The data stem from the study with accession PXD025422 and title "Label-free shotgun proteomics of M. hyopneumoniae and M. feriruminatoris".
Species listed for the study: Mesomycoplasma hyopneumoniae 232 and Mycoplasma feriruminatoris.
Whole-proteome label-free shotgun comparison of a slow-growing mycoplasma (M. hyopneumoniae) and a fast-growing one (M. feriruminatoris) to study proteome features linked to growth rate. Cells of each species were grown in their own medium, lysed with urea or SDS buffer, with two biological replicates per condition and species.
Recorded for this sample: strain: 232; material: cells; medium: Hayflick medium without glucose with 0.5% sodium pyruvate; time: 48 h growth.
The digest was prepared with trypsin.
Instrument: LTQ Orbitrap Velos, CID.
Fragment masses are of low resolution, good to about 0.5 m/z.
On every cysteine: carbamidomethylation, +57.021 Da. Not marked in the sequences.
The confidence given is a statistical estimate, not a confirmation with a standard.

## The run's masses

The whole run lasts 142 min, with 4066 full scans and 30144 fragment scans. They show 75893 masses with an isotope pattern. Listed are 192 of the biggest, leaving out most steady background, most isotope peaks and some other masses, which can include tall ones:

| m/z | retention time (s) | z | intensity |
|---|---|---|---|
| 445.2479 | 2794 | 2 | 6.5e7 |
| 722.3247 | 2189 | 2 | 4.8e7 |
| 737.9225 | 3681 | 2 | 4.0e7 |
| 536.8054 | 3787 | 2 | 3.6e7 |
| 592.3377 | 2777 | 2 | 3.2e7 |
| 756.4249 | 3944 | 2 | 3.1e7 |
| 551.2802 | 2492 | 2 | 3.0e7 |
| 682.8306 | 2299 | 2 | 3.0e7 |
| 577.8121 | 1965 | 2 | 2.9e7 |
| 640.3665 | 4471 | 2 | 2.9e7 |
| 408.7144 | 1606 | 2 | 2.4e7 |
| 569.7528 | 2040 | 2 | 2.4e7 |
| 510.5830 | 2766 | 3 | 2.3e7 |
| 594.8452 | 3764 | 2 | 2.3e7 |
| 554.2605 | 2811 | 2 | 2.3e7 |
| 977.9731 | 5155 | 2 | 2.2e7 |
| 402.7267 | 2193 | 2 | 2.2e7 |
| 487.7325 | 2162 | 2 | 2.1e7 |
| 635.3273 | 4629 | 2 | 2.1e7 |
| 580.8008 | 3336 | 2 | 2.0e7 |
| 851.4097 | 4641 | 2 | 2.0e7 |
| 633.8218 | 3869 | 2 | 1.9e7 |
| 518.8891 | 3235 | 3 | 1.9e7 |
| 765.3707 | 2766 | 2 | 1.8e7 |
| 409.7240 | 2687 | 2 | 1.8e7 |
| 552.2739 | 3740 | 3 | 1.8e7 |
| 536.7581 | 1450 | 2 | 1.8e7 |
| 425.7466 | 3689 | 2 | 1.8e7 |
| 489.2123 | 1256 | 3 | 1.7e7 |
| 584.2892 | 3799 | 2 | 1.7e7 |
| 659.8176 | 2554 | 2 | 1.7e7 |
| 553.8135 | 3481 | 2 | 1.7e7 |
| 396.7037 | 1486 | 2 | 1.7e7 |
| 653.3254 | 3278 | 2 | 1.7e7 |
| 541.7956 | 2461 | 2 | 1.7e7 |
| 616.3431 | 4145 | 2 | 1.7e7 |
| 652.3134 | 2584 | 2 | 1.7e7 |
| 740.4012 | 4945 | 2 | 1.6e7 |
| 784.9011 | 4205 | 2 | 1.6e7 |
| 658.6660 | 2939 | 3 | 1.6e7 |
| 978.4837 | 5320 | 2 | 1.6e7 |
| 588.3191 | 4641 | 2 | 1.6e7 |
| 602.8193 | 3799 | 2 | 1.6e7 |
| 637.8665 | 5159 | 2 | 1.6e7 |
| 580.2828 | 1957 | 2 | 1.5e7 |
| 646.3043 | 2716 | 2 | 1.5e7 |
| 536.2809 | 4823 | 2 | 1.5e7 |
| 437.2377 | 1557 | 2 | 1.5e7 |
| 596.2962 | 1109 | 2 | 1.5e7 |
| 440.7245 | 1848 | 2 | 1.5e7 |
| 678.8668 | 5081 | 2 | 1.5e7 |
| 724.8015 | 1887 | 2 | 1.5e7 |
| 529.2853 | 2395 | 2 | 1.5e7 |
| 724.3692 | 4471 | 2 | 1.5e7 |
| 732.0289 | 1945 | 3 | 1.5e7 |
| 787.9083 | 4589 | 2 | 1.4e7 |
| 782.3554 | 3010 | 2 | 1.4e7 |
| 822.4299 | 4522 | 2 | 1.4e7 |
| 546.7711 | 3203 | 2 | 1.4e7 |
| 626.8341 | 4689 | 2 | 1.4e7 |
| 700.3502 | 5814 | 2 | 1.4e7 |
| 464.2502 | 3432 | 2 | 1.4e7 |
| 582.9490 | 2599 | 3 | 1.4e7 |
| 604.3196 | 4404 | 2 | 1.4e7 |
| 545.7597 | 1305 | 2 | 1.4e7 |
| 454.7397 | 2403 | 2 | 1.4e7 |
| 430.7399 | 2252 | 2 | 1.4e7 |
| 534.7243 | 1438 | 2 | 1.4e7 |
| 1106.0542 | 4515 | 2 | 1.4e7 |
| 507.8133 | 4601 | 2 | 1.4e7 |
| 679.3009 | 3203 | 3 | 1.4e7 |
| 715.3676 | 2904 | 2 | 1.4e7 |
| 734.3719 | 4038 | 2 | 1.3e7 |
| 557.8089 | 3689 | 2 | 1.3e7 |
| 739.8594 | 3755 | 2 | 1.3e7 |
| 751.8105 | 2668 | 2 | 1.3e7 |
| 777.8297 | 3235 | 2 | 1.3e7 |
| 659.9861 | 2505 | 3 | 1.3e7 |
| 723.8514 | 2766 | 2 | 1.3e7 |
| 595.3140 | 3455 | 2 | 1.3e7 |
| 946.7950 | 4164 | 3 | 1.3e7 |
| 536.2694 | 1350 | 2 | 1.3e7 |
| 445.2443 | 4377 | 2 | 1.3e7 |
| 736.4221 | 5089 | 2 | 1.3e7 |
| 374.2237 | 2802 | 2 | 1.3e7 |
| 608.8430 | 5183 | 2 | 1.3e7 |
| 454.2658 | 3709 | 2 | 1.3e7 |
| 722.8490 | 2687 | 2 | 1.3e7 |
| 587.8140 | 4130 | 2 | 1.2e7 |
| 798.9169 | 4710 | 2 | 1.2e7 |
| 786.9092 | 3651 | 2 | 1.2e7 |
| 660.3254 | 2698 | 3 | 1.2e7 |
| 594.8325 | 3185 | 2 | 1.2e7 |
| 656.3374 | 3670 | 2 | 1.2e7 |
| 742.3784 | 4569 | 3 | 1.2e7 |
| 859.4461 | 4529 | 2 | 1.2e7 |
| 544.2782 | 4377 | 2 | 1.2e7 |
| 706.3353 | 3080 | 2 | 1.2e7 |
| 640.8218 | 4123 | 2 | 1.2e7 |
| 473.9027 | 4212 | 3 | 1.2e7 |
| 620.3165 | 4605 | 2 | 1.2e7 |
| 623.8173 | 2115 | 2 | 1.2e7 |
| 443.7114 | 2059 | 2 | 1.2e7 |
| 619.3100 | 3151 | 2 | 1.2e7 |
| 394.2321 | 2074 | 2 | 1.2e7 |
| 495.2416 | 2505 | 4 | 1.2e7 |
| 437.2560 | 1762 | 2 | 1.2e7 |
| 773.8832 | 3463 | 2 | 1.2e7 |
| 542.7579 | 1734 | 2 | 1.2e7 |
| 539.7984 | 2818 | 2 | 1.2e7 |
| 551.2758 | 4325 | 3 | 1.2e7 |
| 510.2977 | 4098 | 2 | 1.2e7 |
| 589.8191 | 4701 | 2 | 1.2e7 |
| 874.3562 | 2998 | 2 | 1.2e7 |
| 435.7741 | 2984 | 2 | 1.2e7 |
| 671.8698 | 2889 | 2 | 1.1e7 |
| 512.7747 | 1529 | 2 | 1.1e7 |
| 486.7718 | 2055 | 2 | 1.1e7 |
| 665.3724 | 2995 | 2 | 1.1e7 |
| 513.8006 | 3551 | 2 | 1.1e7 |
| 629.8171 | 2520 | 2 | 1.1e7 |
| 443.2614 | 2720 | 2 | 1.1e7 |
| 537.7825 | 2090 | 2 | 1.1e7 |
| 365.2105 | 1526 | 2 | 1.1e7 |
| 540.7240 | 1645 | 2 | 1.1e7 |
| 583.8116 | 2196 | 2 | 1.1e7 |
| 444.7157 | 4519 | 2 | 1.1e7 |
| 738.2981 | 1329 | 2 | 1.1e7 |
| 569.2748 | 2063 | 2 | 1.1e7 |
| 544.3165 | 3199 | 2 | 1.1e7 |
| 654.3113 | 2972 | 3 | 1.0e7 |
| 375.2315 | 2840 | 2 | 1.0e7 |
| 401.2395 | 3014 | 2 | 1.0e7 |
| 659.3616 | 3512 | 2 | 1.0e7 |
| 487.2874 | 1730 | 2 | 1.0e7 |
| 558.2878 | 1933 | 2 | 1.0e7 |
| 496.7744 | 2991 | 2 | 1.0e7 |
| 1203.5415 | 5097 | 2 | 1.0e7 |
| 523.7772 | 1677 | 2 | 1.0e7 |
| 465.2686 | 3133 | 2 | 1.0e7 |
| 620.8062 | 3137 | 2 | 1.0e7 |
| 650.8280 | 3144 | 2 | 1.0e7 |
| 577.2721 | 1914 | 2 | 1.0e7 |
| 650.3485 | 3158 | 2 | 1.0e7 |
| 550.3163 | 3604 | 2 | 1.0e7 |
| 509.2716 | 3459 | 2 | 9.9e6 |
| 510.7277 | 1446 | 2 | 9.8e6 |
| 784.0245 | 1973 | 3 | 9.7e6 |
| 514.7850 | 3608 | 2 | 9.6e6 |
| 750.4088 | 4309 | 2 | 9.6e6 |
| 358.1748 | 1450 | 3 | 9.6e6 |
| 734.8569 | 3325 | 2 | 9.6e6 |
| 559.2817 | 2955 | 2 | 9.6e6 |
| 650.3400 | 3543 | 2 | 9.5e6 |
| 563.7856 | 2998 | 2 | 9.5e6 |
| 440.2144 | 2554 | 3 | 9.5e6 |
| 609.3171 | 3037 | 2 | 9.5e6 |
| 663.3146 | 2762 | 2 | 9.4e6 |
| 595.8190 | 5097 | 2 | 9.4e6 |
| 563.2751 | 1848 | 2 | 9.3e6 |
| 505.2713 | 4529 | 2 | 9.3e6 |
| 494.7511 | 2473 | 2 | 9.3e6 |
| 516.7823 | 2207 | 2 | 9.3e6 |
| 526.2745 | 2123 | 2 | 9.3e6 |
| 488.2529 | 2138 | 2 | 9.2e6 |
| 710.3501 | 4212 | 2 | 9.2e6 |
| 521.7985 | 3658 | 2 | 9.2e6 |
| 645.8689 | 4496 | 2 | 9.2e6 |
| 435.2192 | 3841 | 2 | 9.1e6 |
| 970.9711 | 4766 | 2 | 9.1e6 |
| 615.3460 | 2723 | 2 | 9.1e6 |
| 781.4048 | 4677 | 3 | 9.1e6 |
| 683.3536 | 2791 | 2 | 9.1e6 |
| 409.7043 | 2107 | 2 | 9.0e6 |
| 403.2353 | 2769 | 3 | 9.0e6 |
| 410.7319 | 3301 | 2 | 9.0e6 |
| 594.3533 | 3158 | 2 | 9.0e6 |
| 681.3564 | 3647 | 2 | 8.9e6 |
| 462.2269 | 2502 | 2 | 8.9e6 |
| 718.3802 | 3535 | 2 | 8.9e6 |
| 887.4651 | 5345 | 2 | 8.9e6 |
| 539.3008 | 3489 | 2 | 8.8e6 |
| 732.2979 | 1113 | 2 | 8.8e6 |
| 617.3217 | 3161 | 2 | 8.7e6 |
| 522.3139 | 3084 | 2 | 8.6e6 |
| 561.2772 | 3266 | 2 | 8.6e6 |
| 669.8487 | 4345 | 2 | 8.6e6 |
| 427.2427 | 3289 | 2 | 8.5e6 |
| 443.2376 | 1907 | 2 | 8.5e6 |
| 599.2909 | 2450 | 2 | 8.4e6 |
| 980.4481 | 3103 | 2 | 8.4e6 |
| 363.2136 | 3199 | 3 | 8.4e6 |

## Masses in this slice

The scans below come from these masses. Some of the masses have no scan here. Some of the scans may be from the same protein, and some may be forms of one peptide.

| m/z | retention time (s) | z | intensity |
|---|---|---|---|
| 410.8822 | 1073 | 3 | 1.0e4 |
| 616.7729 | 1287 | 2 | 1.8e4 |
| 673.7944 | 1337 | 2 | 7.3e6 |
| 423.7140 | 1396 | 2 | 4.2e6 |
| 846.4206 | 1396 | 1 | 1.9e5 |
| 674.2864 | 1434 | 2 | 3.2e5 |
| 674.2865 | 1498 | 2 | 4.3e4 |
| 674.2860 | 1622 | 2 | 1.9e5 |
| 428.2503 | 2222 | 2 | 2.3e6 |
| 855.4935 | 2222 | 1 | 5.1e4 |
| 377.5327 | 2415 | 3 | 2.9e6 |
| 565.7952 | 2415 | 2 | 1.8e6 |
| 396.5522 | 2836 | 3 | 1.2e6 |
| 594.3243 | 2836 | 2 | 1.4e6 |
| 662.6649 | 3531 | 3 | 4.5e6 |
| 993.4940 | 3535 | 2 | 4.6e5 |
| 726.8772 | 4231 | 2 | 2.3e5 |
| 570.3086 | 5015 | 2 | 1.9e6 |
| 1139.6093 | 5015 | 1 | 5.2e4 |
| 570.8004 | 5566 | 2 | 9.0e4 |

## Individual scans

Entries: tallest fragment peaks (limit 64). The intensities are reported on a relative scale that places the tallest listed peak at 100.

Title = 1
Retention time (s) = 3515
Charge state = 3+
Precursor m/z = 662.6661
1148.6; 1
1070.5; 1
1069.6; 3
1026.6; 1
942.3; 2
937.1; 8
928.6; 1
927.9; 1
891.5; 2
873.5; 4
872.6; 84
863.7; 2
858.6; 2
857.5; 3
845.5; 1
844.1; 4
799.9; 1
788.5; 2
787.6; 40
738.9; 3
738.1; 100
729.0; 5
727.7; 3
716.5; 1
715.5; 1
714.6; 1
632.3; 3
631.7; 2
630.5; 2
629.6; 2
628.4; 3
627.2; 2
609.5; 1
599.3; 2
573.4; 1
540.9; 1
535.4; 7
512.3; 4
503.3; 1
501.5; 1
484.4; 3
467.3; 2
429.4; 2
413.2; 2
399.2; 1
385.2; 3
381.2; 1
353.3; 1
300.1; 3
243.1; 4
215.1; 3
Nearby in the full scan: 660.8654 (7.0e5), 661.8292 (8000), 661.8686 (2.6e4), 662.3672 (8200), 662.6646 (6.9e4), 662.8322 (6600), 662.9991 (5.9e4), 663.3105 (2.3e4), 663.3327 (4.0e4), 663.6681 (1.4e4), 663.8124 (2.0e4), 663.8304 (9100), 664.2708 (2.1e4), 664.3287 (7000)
ID: LEGLVPTQQEYESHVEK 99%
Peaks accounted for:
a2: 215.1
b2: 243.1
b3: 300.1
a4: 385.2
y12^2 or b13^2: 738.1
y13^2: 787.6
y14^2: 844.1
y15^2: 872.6
y16^2: 937.1

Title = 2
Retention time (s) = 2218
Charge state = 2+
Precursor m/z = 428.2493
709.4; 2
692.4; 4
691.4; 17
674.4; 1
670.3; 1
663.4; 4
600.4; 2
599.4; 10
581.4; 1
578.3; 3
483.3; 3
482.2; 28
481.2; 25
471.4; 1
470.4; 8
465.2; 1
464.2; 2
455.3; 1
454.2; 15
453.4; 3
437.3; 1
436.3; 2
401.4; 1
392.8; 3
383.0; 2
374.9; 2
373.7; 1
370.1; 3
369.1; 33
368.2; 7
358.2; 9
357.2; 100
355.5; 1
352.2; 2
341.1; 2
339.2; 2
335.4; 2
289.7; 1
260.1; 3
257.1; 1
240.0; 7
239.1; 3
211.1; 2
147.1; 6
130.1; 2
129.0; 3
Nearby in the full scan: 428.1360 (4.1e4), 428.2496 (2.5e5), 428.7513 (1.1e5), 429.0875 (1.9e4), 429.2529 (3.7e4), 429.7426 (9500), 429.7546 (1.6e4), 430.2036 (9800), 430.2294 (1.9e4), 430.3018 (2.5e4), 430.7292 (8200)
ID: QQEIPLK 95%
Peaks accounted for:
y1-18: 129.0
y1: 147.1
b2-18: 239.1
b2-17: 240.0
y2: 260.1
y3: 357.2
b3-18: 368.2
b3-17: 369.1
b3-17+i: 370.1
y4-17: 453.4
y4: 470.4
y4+i: 471.4
b4-18: 481.2
b4-17: 482.2
b4-17+i: 483.3
b5-18: 578.3
y5: 599.4
y5+i: 600.4
b6-18: 691.4

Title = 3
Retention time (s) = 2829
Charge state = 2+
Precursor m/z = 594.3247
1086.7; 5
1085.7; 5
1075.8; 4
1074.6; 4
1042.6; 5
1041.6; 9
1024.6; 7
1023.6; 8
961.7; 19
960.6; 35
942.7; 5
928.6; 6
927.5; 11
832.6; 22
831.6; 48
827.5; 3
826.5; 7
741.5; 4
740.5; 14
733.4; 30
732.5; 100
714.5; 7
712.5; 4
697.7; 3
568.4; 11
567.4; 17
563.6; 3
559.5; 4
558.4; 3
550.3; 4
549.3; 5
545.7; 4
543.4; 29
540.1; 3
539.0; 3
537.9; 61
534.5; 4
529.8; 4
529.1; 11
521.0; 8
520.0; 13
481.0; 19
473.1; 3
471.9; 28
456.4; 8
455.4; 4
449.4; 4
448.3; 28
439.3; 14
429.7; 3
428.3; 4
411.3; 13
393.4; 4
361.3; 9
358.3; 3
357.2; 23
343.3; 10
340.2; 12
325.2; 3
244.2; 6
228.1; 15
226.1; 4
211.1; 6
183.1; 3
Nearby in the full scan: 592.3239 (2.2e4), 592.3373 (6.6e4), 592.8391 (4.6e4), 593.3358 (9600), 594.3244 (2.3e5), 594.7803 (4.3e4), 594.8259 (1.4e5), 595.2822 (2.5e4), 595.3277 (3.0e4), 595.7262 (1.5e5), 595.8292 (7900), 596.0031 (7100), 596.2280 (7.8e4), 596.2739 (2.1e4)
ID: LNEVFHSTLK 99%
Peaks accounted for:
b2-17: 211.1
b2: 228.1
b3-17: 340.2
y3-18: 343.3
b3: 357.2
b3+i: 358.3
y3: 361.3
a4: 428.3
b4-17: 439.3
y4: 448.3
y4+i: 449.4
b4: 456.4
y8-18^2: 471.9
y8^2: 481.0
y9^2: 537.9
y5-18: 567.4
y6-18: 714.5
y6: 732.5
y6+i: 733.4
b6: 740.5
b6+i: 741.5
b7: 827.5
y7: 831.6
y7+i: 832.6
y8-18: 942.7
y8: 960.6
y8+i: 961.7
b9-18: 1023.6
b9: 1041.6
b9+i: 1042.6
y9: 1074.6

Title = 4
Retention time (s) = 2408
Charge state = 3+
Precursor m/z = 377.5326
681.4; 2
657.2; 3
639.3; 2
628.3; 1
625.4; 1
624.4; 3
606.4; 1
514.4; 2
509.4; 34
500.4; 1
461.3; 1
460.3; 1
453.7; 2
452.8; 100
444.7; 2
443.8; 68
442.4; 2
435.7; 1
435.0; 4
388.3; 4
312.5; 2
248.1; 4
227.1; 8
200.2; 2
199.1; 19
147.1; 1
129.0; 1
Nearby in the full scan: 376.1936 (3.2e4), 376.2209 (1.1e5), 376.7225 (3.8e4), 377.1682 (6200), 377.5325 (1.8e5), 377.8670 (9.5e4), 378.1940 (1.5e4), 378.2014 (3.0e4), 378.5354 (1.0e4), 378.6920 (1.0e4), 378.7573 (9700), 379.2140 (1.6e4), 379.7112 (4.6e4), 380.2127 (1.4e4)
ID: LIEFNHETK 99%
Peaks accounted for:
a2: 199.1
b2: 227.1
y2: 248.1
y6^2: 388.3
b7^2: 442.4
y7-18^2: 443.8
y7^2: 452.8
y8^2: 509.4
y5: 628.3

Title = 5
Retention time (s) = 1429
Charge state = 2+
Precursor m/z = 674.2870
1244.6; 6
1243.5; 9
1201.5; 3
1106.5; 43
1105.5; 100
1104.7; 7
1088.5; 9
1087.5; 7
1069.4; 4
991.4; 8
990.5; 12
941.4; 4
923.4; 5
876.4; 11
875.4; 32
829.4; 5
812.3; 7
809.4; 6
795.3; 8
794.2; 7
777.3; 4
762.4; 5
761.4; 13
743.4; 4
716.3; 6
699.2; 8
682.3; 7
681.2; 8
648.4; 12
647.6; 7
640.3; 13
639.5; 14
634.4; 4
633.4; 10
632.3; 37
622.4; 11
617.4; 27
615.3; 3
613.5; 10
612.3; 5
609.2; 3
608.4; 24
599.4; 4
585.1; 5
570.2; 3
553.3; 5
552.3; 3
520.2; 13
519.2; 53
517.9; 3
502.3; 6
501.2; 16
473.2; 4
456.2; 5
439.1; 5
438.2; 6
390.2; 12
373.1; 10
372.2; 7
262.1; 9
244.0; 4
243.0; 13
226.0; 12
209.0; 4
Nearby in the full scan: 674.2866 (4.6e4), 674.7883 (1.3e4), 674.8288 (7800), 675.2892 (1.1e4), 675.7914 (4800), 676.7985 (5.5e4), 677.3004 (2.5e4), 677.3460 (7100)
ID: NQN(+0.98)DNEIEQDK 98%
Peaks accounted for:
b2-17: 226.0
b2: 243.0
y2: 262.1
y3-17: 373.1
y3: 390.2
y7^2: 438.2
b4-17: 456.2
b4: 473.2
y4-18: 501.2
y4: 519.2
y4+i: 520.2
y9^2: 553.3
b5-17: 570.2
y10-18^2: 608.4
y5-17: 615.3
y10^2: 617.4
y5: 632.3
y5+i: 633.4
b6-17: 699.2
b6: 716.3
y6-18: 743.4
y6: 761.4
y6+i: 762.4
b7-17: 812.3
b7: 829.4
y7: 875.4
y7+i: 876.4
b8-17: 941.4
y8: 990.5
y8+i: 991.4
b9-17: 1069.4
y9-18: 1087.5
y9-17: 1088.5
y9: 1105.5
y9+i: 1106.5
b10: 1201.5

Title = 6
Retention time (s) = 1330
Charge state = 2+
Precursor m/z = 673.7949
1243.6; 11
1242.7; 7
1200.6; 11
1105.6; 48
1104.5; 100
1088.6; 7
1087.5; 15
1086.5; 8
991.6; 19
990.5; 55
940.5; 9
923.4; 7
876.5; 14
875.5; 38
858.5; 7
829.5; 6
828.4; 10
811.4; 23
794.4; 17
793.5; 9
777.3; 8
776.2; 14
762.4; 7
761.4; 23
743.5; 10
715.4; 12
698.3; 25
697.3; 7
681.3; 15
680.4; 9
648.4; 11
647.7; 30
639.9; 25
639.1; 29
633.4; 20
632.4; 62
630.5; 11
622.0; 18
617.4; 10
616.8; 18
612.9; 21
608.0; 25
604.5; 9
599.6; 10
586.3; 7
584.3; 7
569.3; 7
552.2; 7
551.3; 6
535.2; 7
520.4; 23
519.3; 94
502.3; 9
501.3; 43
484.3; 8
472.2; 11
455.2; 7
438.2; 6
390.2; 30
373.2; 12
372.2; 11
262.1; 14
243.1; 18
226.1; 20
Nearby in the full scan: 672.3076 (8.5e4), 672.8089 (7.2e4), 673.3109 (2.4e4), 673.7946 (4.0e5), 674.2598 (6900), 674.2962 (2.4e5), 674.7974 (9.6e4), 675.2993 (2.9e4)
Against scan 5, this peptide measures about 0.98 Da lighter. Shared peaks include that scan's y2, y3, y4, y5, y6, y7, y7^2 and y8.
ID: NQNDNEIEQDK 99%
Peaks accounted for:
b2-17: 226.1
b2: 243.1
y2: 262.1
y3-18 or y6-18^2: 372.2
y3-17: 373.2
y3: 390.2
y7^2: 438.2
b4-17: 455.2
b4: 472.2
y4-18: 501.3
y4: 519.3
y4+i: 520.4
b5-17: 569.3
b5: 586.3
y10^2: 616.8
y5: 632.4
y5+i: 633.4
b6-18: 697.3
b6-17: 698.3
b6: 715.4
y6: 761.4
y6+i: 762.4
b7-17: 811.4
b7: 828.4
b7+i: 829.5
y7-17: 858.5
y7: 875.5
y7+i: 876.5
b8-17: 940.5
y8: 990.5
y8+i: 991.6
y9-18: 1086.5
y9-17: 1087.5
y9-17+i: 1088.6
y9: 1104.5
y9+i: 1105.6
b10: 1200.6

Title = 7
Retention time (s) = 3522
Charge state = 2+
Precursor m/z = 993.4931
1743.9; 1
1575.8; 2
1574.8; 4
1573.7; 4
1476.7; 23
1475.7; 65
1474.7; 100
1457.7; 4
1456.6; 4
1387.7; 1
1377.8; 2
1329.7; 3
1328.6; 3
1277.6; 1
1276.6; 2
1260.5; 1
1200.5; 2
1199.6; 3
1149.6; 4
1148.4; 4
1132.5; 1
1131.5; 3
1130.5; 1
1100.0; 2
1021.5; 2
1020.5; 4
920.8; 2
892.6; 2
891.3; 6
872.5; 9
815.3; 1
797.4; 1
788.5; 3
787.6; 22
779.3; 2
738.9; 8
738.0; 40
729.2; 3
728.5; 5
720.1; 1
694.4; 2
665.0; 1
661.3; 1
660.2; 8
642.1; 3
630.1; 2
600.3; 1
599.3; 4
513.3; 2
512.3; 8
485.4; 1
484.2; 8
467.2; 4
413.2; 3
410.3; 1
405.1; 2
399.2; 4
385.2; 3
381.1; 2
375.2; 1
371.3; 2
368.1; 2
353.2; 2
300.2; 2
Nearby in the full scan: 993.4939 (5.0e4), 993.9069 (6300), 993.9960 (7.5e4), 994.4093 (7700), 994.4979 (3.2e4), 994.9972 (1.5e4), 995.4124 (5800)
Same neutral mass as scan 1, at another charge and at about the same time. The peaks in common include that scan's b3, y13^2 and y15^2.
ID: LEGLVPTQQEYESHVEK 99%
Peaks accounted for:
b3: 300.2
y3: 375.2
a4: 385.2
b4: 413.2
a5: 484.2
y5: 599.3
y5+i: 600.3
y6: 728.5
y12^2: 738.0
y13^2: 787.6
y15^2: 872.5
y7: 891.3
y8: 1020.5
y8+i: 1021.5
y9-18: 1130.5
y9-17: 1131.5
y9-17+i: 1132.5
y9: 1148.4
y9+i: 1149.6
b12: 1387.7
y12: 1474.7
y12+i: 1475.7
y13: 1573.7
y13+i: 1574.8

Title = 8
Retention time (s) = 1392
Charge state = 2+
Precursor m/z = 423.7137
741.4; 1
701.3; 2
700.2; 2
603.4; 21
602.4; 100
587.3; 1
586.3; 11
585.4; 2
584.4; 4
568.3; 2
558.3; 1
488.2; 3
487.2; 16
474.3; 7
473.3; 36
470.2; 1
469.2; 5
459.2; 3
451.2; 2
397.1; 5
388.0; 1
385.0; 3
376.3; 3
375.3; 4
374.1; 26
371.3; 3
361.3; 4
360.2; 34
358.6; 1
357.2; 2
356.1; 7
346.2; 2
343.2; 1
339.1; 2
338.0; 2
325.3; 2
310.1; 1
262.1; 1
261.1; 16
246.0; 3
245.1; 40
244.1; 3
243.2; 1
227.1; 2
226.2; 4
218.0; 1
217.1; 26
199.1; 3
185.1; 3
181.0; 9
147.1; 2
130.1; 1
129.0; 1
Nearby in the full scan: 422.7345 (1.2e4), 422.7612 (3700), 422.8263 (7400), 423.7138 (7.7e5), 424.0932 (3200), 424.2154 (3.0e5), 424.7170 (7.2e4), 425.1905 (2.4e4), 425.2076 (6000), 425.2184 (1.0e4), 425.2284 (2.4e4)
ID: DEEIVNK 99%
Peaks accounted for:
y1: 147.1
a2: 217.1
y2-17: 244.1
b2: 245.1
y2: 261.1
b3-18: 356.1
b3-18+i: 357.2
y3: 360.2
y3+i: 361.3
b3: 374.1
b3+i: 375.3
a4: 459.2
b4-18: 469.2
b4-18+i: 470.2
y4: 473.3
y4+i: 474.3
b4: 487.2
b4+i: 488.2
b5-18: 568.3
y5-18: 584.4
b5: 586.3
b5+i: 587.3
y5: 602.4
y5+i: 603.4
b6: 700.2

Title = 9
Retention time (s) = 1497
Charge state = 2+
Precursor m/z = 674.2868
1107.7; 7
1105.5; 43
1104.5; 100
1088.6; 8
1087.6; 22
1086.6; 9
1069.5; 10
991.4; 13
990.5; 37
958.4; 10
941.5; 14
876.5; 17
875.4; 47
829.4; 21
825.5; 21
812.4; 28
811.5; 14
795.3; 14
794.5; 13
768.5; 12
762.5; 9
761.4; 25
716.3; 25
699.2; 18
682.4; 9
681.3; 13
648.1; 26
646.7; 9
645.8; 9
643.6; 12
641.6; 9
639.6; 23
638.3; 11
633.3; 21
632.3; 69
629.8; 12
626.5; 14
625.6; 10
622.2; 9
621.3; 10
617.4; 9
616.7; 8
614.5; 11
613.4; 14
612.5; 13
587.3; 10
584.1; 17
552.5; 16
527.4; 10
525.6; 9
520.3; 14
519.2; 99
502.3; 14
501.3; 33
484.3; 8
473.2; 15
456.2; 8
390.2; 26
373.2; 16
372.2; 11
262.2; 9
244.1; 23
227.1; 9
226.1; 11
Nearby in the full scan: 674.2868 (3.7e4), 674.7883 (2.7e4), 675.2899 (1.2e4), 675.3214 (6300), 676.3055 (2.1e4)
The same precursor as scan 5. A modification may sit on another residue here, which would move the fragments between the two sites. The peaks in common include scan 5's b7, y2, y3, y4, y5, y6, y7 and y8.
ID: N(+0.98)QNDNEIEQDK 75% / NQ(+0.98)NDNEIEQDK 15% / NQN(+0.98)DNEIEQDK 10%
Peaks accounted for under the best match:
b2-18: 226.1
b2: 244.1
y2: 262.2
y3-18 or y6-18^2: 372.2
y3-17: 373.2
y3: 390.2
b4-17: 456.2
b4: 473.2
y4-18: 501.3
y4: 519.2
y4+i: 520.3
b5: 587.3
y10^2: 616.7
y5: 632.3
y5+i: 633.3
b6-17: 699.2
b6: 716.3
y6: 761.4
y6+i: 762.5
b7-17: 812.4
b7: 829.4
y7: 875.4
y7+i: 876.5
b8-17: 941.5
b8: 958.4
y8: 990.5
y8+i: 991.4
b9 or y9-18: 1086.6
y9: 1104.5
y9+i: 1105.5

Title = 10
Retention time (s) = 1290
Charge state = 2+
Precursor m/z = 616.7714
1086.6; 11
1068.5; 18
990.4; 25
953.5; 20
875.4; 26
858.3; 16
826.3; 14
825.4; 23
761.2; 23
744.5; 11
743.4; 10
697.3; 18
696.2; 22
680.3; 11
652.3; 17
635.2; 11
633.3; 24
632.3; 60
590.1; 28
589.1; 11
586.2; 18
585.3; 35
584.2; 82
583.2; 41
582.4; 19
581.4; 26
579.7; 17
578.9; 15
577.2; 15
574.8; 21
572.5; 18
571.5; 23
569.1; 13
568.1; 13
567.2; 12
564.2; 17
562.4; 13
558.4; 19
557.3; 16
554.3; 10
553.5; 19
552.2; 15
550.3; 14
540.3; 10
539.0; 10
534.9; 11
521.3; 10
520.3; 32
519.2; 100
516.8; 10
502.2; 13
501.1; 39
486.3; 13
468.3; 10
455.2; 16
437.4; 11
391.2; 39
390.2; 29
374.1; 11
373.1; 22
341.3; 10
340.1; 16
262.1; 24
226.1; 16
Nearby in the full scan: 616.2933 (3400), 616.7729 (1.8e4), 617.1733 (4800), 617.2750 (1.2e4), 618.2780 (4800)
Compared with scan 6, the neutral mass is about 114.05 Da lighter. Shared peaks include that scan's y2, y3, y4, y5, y6, y7 and y8.
ID: QNDNEIEQDK 99%
Peaks accounted for:
b2-17: 226.1
y2: 262.1
b3-18: 340.1
y3: 390.2
b4-17: 455.2
y4: 519.2
y4+i: 520.3
b5-18: 583.2
b5-17: 584.2
b5-17+i: 585.3
y5: 632.3
y5+i: 633.3
b6-18: 696.2
y6-18: 743.4
y6: 761.2
b7-18: 825.4
y7-17: 858.3
y7: 875.4
y8: 990.4

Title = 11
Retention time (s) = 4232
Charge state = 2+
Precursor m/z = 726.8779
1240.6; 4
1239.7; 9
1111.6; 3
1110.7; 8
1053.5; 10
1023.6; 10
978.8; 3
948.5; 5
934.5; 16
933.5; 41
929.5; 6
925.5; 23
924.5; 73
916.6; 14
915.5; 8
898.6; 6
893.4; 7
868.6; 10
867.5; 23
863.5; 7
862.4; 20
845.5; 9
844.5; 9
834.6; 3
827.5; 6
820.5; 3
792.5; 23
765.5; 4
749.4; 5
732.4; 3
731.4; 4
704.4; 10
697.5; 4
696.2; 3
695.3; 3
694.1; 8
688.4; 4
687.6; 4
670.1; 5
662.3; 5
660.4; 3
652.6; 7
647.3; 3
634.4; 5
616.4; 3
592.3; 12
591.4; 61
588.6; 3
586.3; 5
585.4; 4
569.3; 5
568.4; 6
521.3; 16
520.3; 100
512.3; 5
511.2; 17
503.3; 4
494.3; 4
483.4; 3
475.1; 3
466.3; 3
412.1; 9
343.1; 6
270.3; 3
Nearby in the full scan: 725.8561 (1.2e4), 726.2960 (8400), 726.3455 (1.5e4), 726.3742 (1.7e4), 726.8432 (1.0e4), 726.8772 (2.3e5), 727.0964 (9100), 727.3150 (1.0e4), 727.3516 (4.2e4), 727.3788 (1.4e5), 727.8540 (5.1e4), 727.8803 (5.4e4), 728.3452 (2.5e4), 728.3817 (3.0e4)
ID: NVESVGYIAPTFR 99%
Peaks accounted for:
b3: 343.1
b4-18: 412.1
b5-18: 511.2
y4: 520.3
y4+i: 521.3
b6-18: 568.4
b6: 586.3
y5: 591.4
y5+i: 592.3
y6: 704.4
b7-18: 731.4
b7: 749.4
b8-18: 844.5
b8-17: 845.5
b8: 862.4
b8+i: 863.5
y7: 867.5
y7+i: 868.6
b9-18: 915.5
b9-17: 916.6
y8: 924.5
y8+i: 925.5
b9: 933.5
b9+i: 934.5
y9: 1023.6
y10: 1110.7
y10+i: 1111.6
y11: 1239.7
y11+i: 1240.6

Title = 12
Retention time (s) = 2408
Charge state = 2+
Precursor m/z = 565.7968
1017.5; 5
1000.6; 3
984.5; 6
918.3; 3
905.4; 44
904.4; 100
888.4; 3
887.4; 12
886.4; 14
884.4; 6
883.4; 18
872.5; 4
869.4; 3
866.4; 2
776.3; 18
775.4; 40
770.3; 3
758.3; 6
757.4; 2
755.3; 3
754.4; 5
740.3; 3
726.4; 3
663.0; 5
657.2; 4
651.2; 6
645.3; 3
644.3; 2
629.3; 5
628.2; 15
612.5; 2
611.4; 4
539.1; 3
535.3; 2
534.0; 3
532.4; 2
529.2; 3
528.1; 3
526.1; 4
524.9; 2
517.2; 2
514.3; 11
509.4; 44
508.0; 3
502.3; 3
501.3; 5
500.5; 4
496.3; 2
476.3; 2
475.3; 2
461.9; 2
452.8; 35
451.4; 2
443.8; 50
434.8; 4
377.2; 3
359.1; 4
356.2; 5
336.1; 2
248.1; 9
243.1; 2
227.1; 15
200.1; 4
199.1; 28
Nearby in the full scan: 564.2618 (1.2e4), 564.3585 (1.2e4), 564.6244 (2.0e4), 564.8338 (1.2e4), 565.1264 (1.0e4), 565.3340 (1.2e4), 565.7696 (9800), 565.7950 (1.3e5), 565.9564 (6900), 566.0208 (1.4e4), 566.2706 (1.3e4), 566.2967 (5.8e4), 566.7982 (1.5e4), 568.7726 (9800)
Same neutral mass as scan 4, in a different charge state and at about the same time. Shared peaks include that scan's b2, y2, y5, y7^2 and y8^2.
ID: LIEFNHETK 99%
Peaks accounted for:
a2: 199.1
b2: 227.1
y2: 248.1
b3: 356.2
y3-18: 359.1
y3: 377.2
y7-18^2: 443.8
y7^2: 452.8
y4-18: 496.3
y8^2: 509.4
y4: 514.3
y5: 628.2
y5+i: 629.3
b6: 754.4
b6+i: 755.3
y6-18: 757.4
y6-17: 758.3
y6: 775.4
y6+i: 776.3
b7-17: 866.4
b7: 883.4
b7+i: 884.4
y7-18: 886.4
y7: 904.4
y7+i: 905.4
b8: 984.5
y8: 1017.5

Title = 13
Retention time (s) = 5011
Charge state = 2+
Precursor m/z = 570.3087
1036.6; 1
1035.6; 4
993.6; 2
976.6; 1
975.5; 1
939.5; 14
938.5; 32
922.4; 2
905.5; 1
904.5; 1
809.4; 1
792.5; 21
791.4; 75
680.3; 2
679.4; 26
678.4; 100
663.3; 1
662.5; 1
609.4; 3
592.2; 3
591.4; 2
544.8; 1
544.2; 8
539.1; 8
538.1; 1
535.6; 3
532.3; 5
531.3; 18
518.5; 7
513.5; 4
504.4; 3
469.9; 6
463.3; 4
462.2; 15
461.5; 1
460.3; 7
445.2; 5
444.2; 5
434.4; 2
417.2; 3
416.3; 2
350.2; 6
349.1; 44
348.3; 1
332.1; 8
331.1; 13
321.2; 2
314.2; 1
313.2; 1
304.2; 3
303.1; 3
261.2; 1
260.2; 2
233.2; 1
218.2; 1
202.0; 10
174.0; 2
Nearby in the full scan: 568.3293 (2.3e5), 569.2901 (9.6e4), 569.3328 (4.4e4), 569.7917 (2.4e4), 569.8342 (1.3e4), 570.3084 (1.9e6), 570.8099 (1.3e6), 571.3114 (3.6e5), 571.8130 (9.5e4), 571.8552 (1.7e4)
ID: NSFIFAEIAK 99%
Peaks accounted for:
a2: 174.0
b2: 202.0
y2: 218.2
a3: 321.2
b3-18 or y3: 331.1
b3: 349.1
b3+i: 350.2
b4-18: 444.2
y4: 460.3
y4+i: 461.5
b4: 462.2
b4+i: 463.3
y8^2: 469.9
y9-18^2: 504.4
y5: 531.3
y5+i: 532.3
b5-17: 592.2
b5: 609.4
y6: 678.4
y6+i: 679.4
y7: 791.4
y7+i: 792.5
b8: 922.4
y8: 938.5
y8+i: 939.5

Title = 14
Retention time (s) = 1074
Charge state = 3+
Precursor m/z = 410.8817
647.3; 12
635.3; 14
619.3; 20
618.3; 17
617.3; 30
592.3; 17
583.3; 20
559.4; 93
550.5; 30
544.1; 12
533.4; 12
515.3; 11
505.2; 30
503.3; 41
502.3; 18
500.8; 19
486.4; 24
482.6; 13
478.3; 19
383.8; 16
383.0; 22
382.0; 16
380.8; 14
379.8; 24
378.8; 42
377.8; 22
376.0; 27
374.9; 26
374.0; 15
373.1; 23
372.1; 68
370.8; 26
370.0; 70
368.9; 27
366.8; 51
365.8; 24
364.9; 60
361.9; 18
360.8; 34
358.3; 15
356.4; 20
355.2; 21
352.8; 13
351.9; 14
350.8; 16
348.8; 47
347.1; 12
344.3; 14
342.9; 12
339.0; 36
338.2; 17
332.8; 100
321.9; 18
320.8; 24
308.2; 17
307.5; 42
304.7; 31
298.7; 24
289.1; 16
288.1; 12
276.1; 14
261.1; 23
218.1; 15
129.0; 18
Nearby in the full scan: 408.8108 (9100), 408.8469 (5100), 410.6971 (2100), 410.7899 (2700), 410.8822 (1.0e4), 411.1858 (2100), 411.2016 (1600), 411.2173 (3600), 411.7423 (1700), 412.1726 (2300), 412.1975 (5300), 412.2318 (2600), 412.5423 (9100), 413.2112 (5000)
ID: IKQENN(+0.98)LENK 55% / IKQEN(+0.98)NLENK 25% / IKQ(+0.98)ENNLENK 10%
Peaks accounted for under the best match:
y2: 261.1
b5^2: 307.5
b6^2: 364.9
y6^2: 366.8
y4: 503.3
y9^2: 559.4

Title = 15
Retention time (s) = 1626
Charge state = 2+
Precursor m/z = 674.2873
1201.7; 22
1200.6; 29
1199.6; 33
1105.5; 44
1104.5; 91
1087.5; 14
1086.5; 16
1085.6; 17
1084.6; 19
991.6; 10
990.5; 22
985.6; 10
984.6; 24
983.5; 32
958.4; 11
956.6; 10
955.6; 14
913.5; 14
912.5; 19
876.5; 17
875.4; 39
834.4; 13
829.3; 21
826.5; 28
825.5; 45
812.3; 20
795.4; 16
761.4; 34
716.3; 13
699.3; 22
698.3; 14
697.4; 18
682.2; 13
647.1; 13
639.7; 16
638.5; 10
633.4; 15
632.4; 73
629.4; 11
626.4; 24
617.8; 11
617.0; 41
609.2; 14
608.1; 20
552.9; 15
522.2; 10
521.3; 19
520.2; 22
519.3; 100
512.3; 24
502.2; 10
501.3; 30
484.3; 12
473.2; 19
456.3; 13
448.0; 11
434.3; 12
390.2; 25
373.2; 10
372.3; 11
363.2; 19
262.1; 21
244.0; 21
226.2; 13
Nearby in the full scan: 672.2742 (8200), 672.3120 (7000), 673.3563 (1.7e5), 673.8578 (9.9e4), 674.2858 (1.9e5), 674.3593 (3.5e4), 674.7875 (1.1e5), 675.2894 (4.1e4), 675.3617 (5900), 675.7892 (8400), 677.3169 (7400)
Same precursor as scan 5, but 3 min later. A modification may sit on another residue here, which would move the fragments between the two sites. Shared peaks include scan 5's y3, y4, y5, y6, y7, y8, y9^2 and y10^2.
ID: N(+0.98)QNDNEIEQDK 80% / NQ(+0.98)NDNEIEQDK 10% / NQN(+0.98)DNEIEQDK 10%
Peaks accounted for under the best match:
b2-18: 226.2
b2: 244.0
y2: 262.1
y3: 390.2
b4: 473.2
y4-18: 501.3
y4: 519.3
y4+i: 520.2
y9^2: 552.9
y10^2: 617.0
y5: 632.4
y5+i: 633.4
b6-17: 699.3
b6: 716.3
y6: 761.4
b7-17: 812.3
b7: 829.3
y7: 875.4
y7+i: 876.5
b8: 958.4
y8: 990.5
y8+i: 991.6
y9: 1104.5
y9+i: 1105.5

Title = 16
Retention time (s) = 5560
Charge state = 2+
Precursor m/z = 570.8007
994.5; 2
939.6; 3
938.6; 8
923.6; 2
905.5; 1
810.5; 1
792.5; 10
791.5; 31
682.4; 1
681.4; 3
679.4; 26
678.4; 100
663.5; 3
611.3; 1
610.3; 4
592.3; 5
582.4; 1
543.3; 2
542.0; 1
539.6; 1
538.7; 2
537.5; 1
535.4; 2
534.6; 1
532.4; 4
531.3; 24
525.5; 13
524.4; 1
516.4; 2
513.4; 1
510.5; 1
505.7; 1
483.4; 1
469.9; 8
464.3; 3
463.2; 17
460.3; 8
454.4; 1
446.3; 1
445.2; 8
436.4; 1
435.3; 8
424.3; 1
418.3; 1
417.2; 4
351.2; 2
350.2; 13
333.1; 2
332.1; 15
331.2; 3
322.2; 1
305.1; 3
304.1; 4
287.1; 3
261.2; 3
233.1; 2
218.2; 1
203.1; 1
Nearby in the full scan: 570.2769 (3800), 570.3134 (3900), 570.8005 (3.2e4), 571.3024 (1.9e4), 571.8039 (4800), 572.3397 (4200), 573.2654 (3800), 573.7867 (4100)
Against scan 13, this peptide measures about 0.98 Da heavier. Recurring here: that scan's y4, y5, y6, y7, y8 and y8^2.
ID: N(+0.98)SFIFAEIAK 99%
Peaks accounted for:
y3: 331.2
b3-18: 332.1
b3: 350.2
b3+i: 351.2
a4: 435.3
b4-18: 445.2
y4: 460.3
b4: 463.2
b4+i: 464.3
y8^2: 469.9
y5: 531.3
y5+i: 532.4
b5-18: 592.3
b5: 610.3
b5+i: 611.3
b6-18: 663.5
y6: 678.4
y6+i: 679.4
b6: 681.4
b6+i: 682.4
y7: 791.5
y7+i: 792.5
b8: 923.6
y8: 938.6
y8+i: 939.6

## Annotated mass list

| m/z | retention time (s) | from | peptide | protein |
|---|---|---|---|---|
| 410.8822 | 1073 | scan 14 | IKQENN(+0.98)LENK (site uncertain) | tig |
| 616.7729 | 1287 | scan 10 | QNDNEIEQDK | tig |
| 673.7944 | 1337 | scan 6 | NQNDNEIEQDK | tig |
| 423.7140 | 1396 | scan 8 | DEEIVNK | tig |
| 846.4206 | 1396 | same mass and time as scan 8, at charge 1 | DEEIVNK | tig |
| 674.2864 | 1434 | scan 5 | NQN(+0.98)DNEIEQDK | tig |
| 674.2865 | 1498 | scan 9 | N(+0.98)QNDNEIEQDK (site uncertain) | tig |
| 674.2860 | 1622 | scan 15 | N(+0.98)QNDNEIEQDK (site uncertain) | tig |
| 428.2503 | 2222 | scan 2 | QQEIPLK | tig |
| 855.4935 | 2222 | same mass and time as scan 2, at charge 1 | QQEIPLK | tig |
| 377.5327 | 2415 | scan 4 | LIEFNHETK | tig |
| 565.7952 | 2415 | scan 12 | LIEFNHETK | tig |
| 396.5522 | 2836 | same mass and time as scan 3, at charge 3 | LNEVFHSTLK | tig |
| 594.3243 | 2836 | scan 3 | LNEVFHSTLK | tig |
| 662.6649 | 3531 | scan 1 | LEGLVPTQQEYESHVEK | tig |
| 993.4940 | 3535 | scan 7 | LEGLVPTQQEYESHVEK | tig |
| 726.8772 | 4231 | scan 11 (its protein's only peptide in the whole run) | NVESVGYIAPTFR | Asparagine ligase (A0ABD4SXS8) (rests on one peptide) |
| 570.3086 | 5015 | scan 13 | NSFIFAEIAK | tig |
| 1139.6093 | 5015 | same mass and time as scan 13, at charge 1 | NSFIFAEIAK | tig |
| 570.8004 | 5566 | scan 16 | N(+0.98)SFIFAEIAK | tig |

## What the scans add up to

- Scans 1, 2, 3, 4, 5, 6, 7, 8, 9, 10, 12, 13, 14, 15 and 16: 9 peptides of Trigger factor (tig, Q601G9, Mesomycoplasma hyopneumoniae). These scans cover residues 317-333, 360-386, 420-446 and 456-465 of its 465 residues.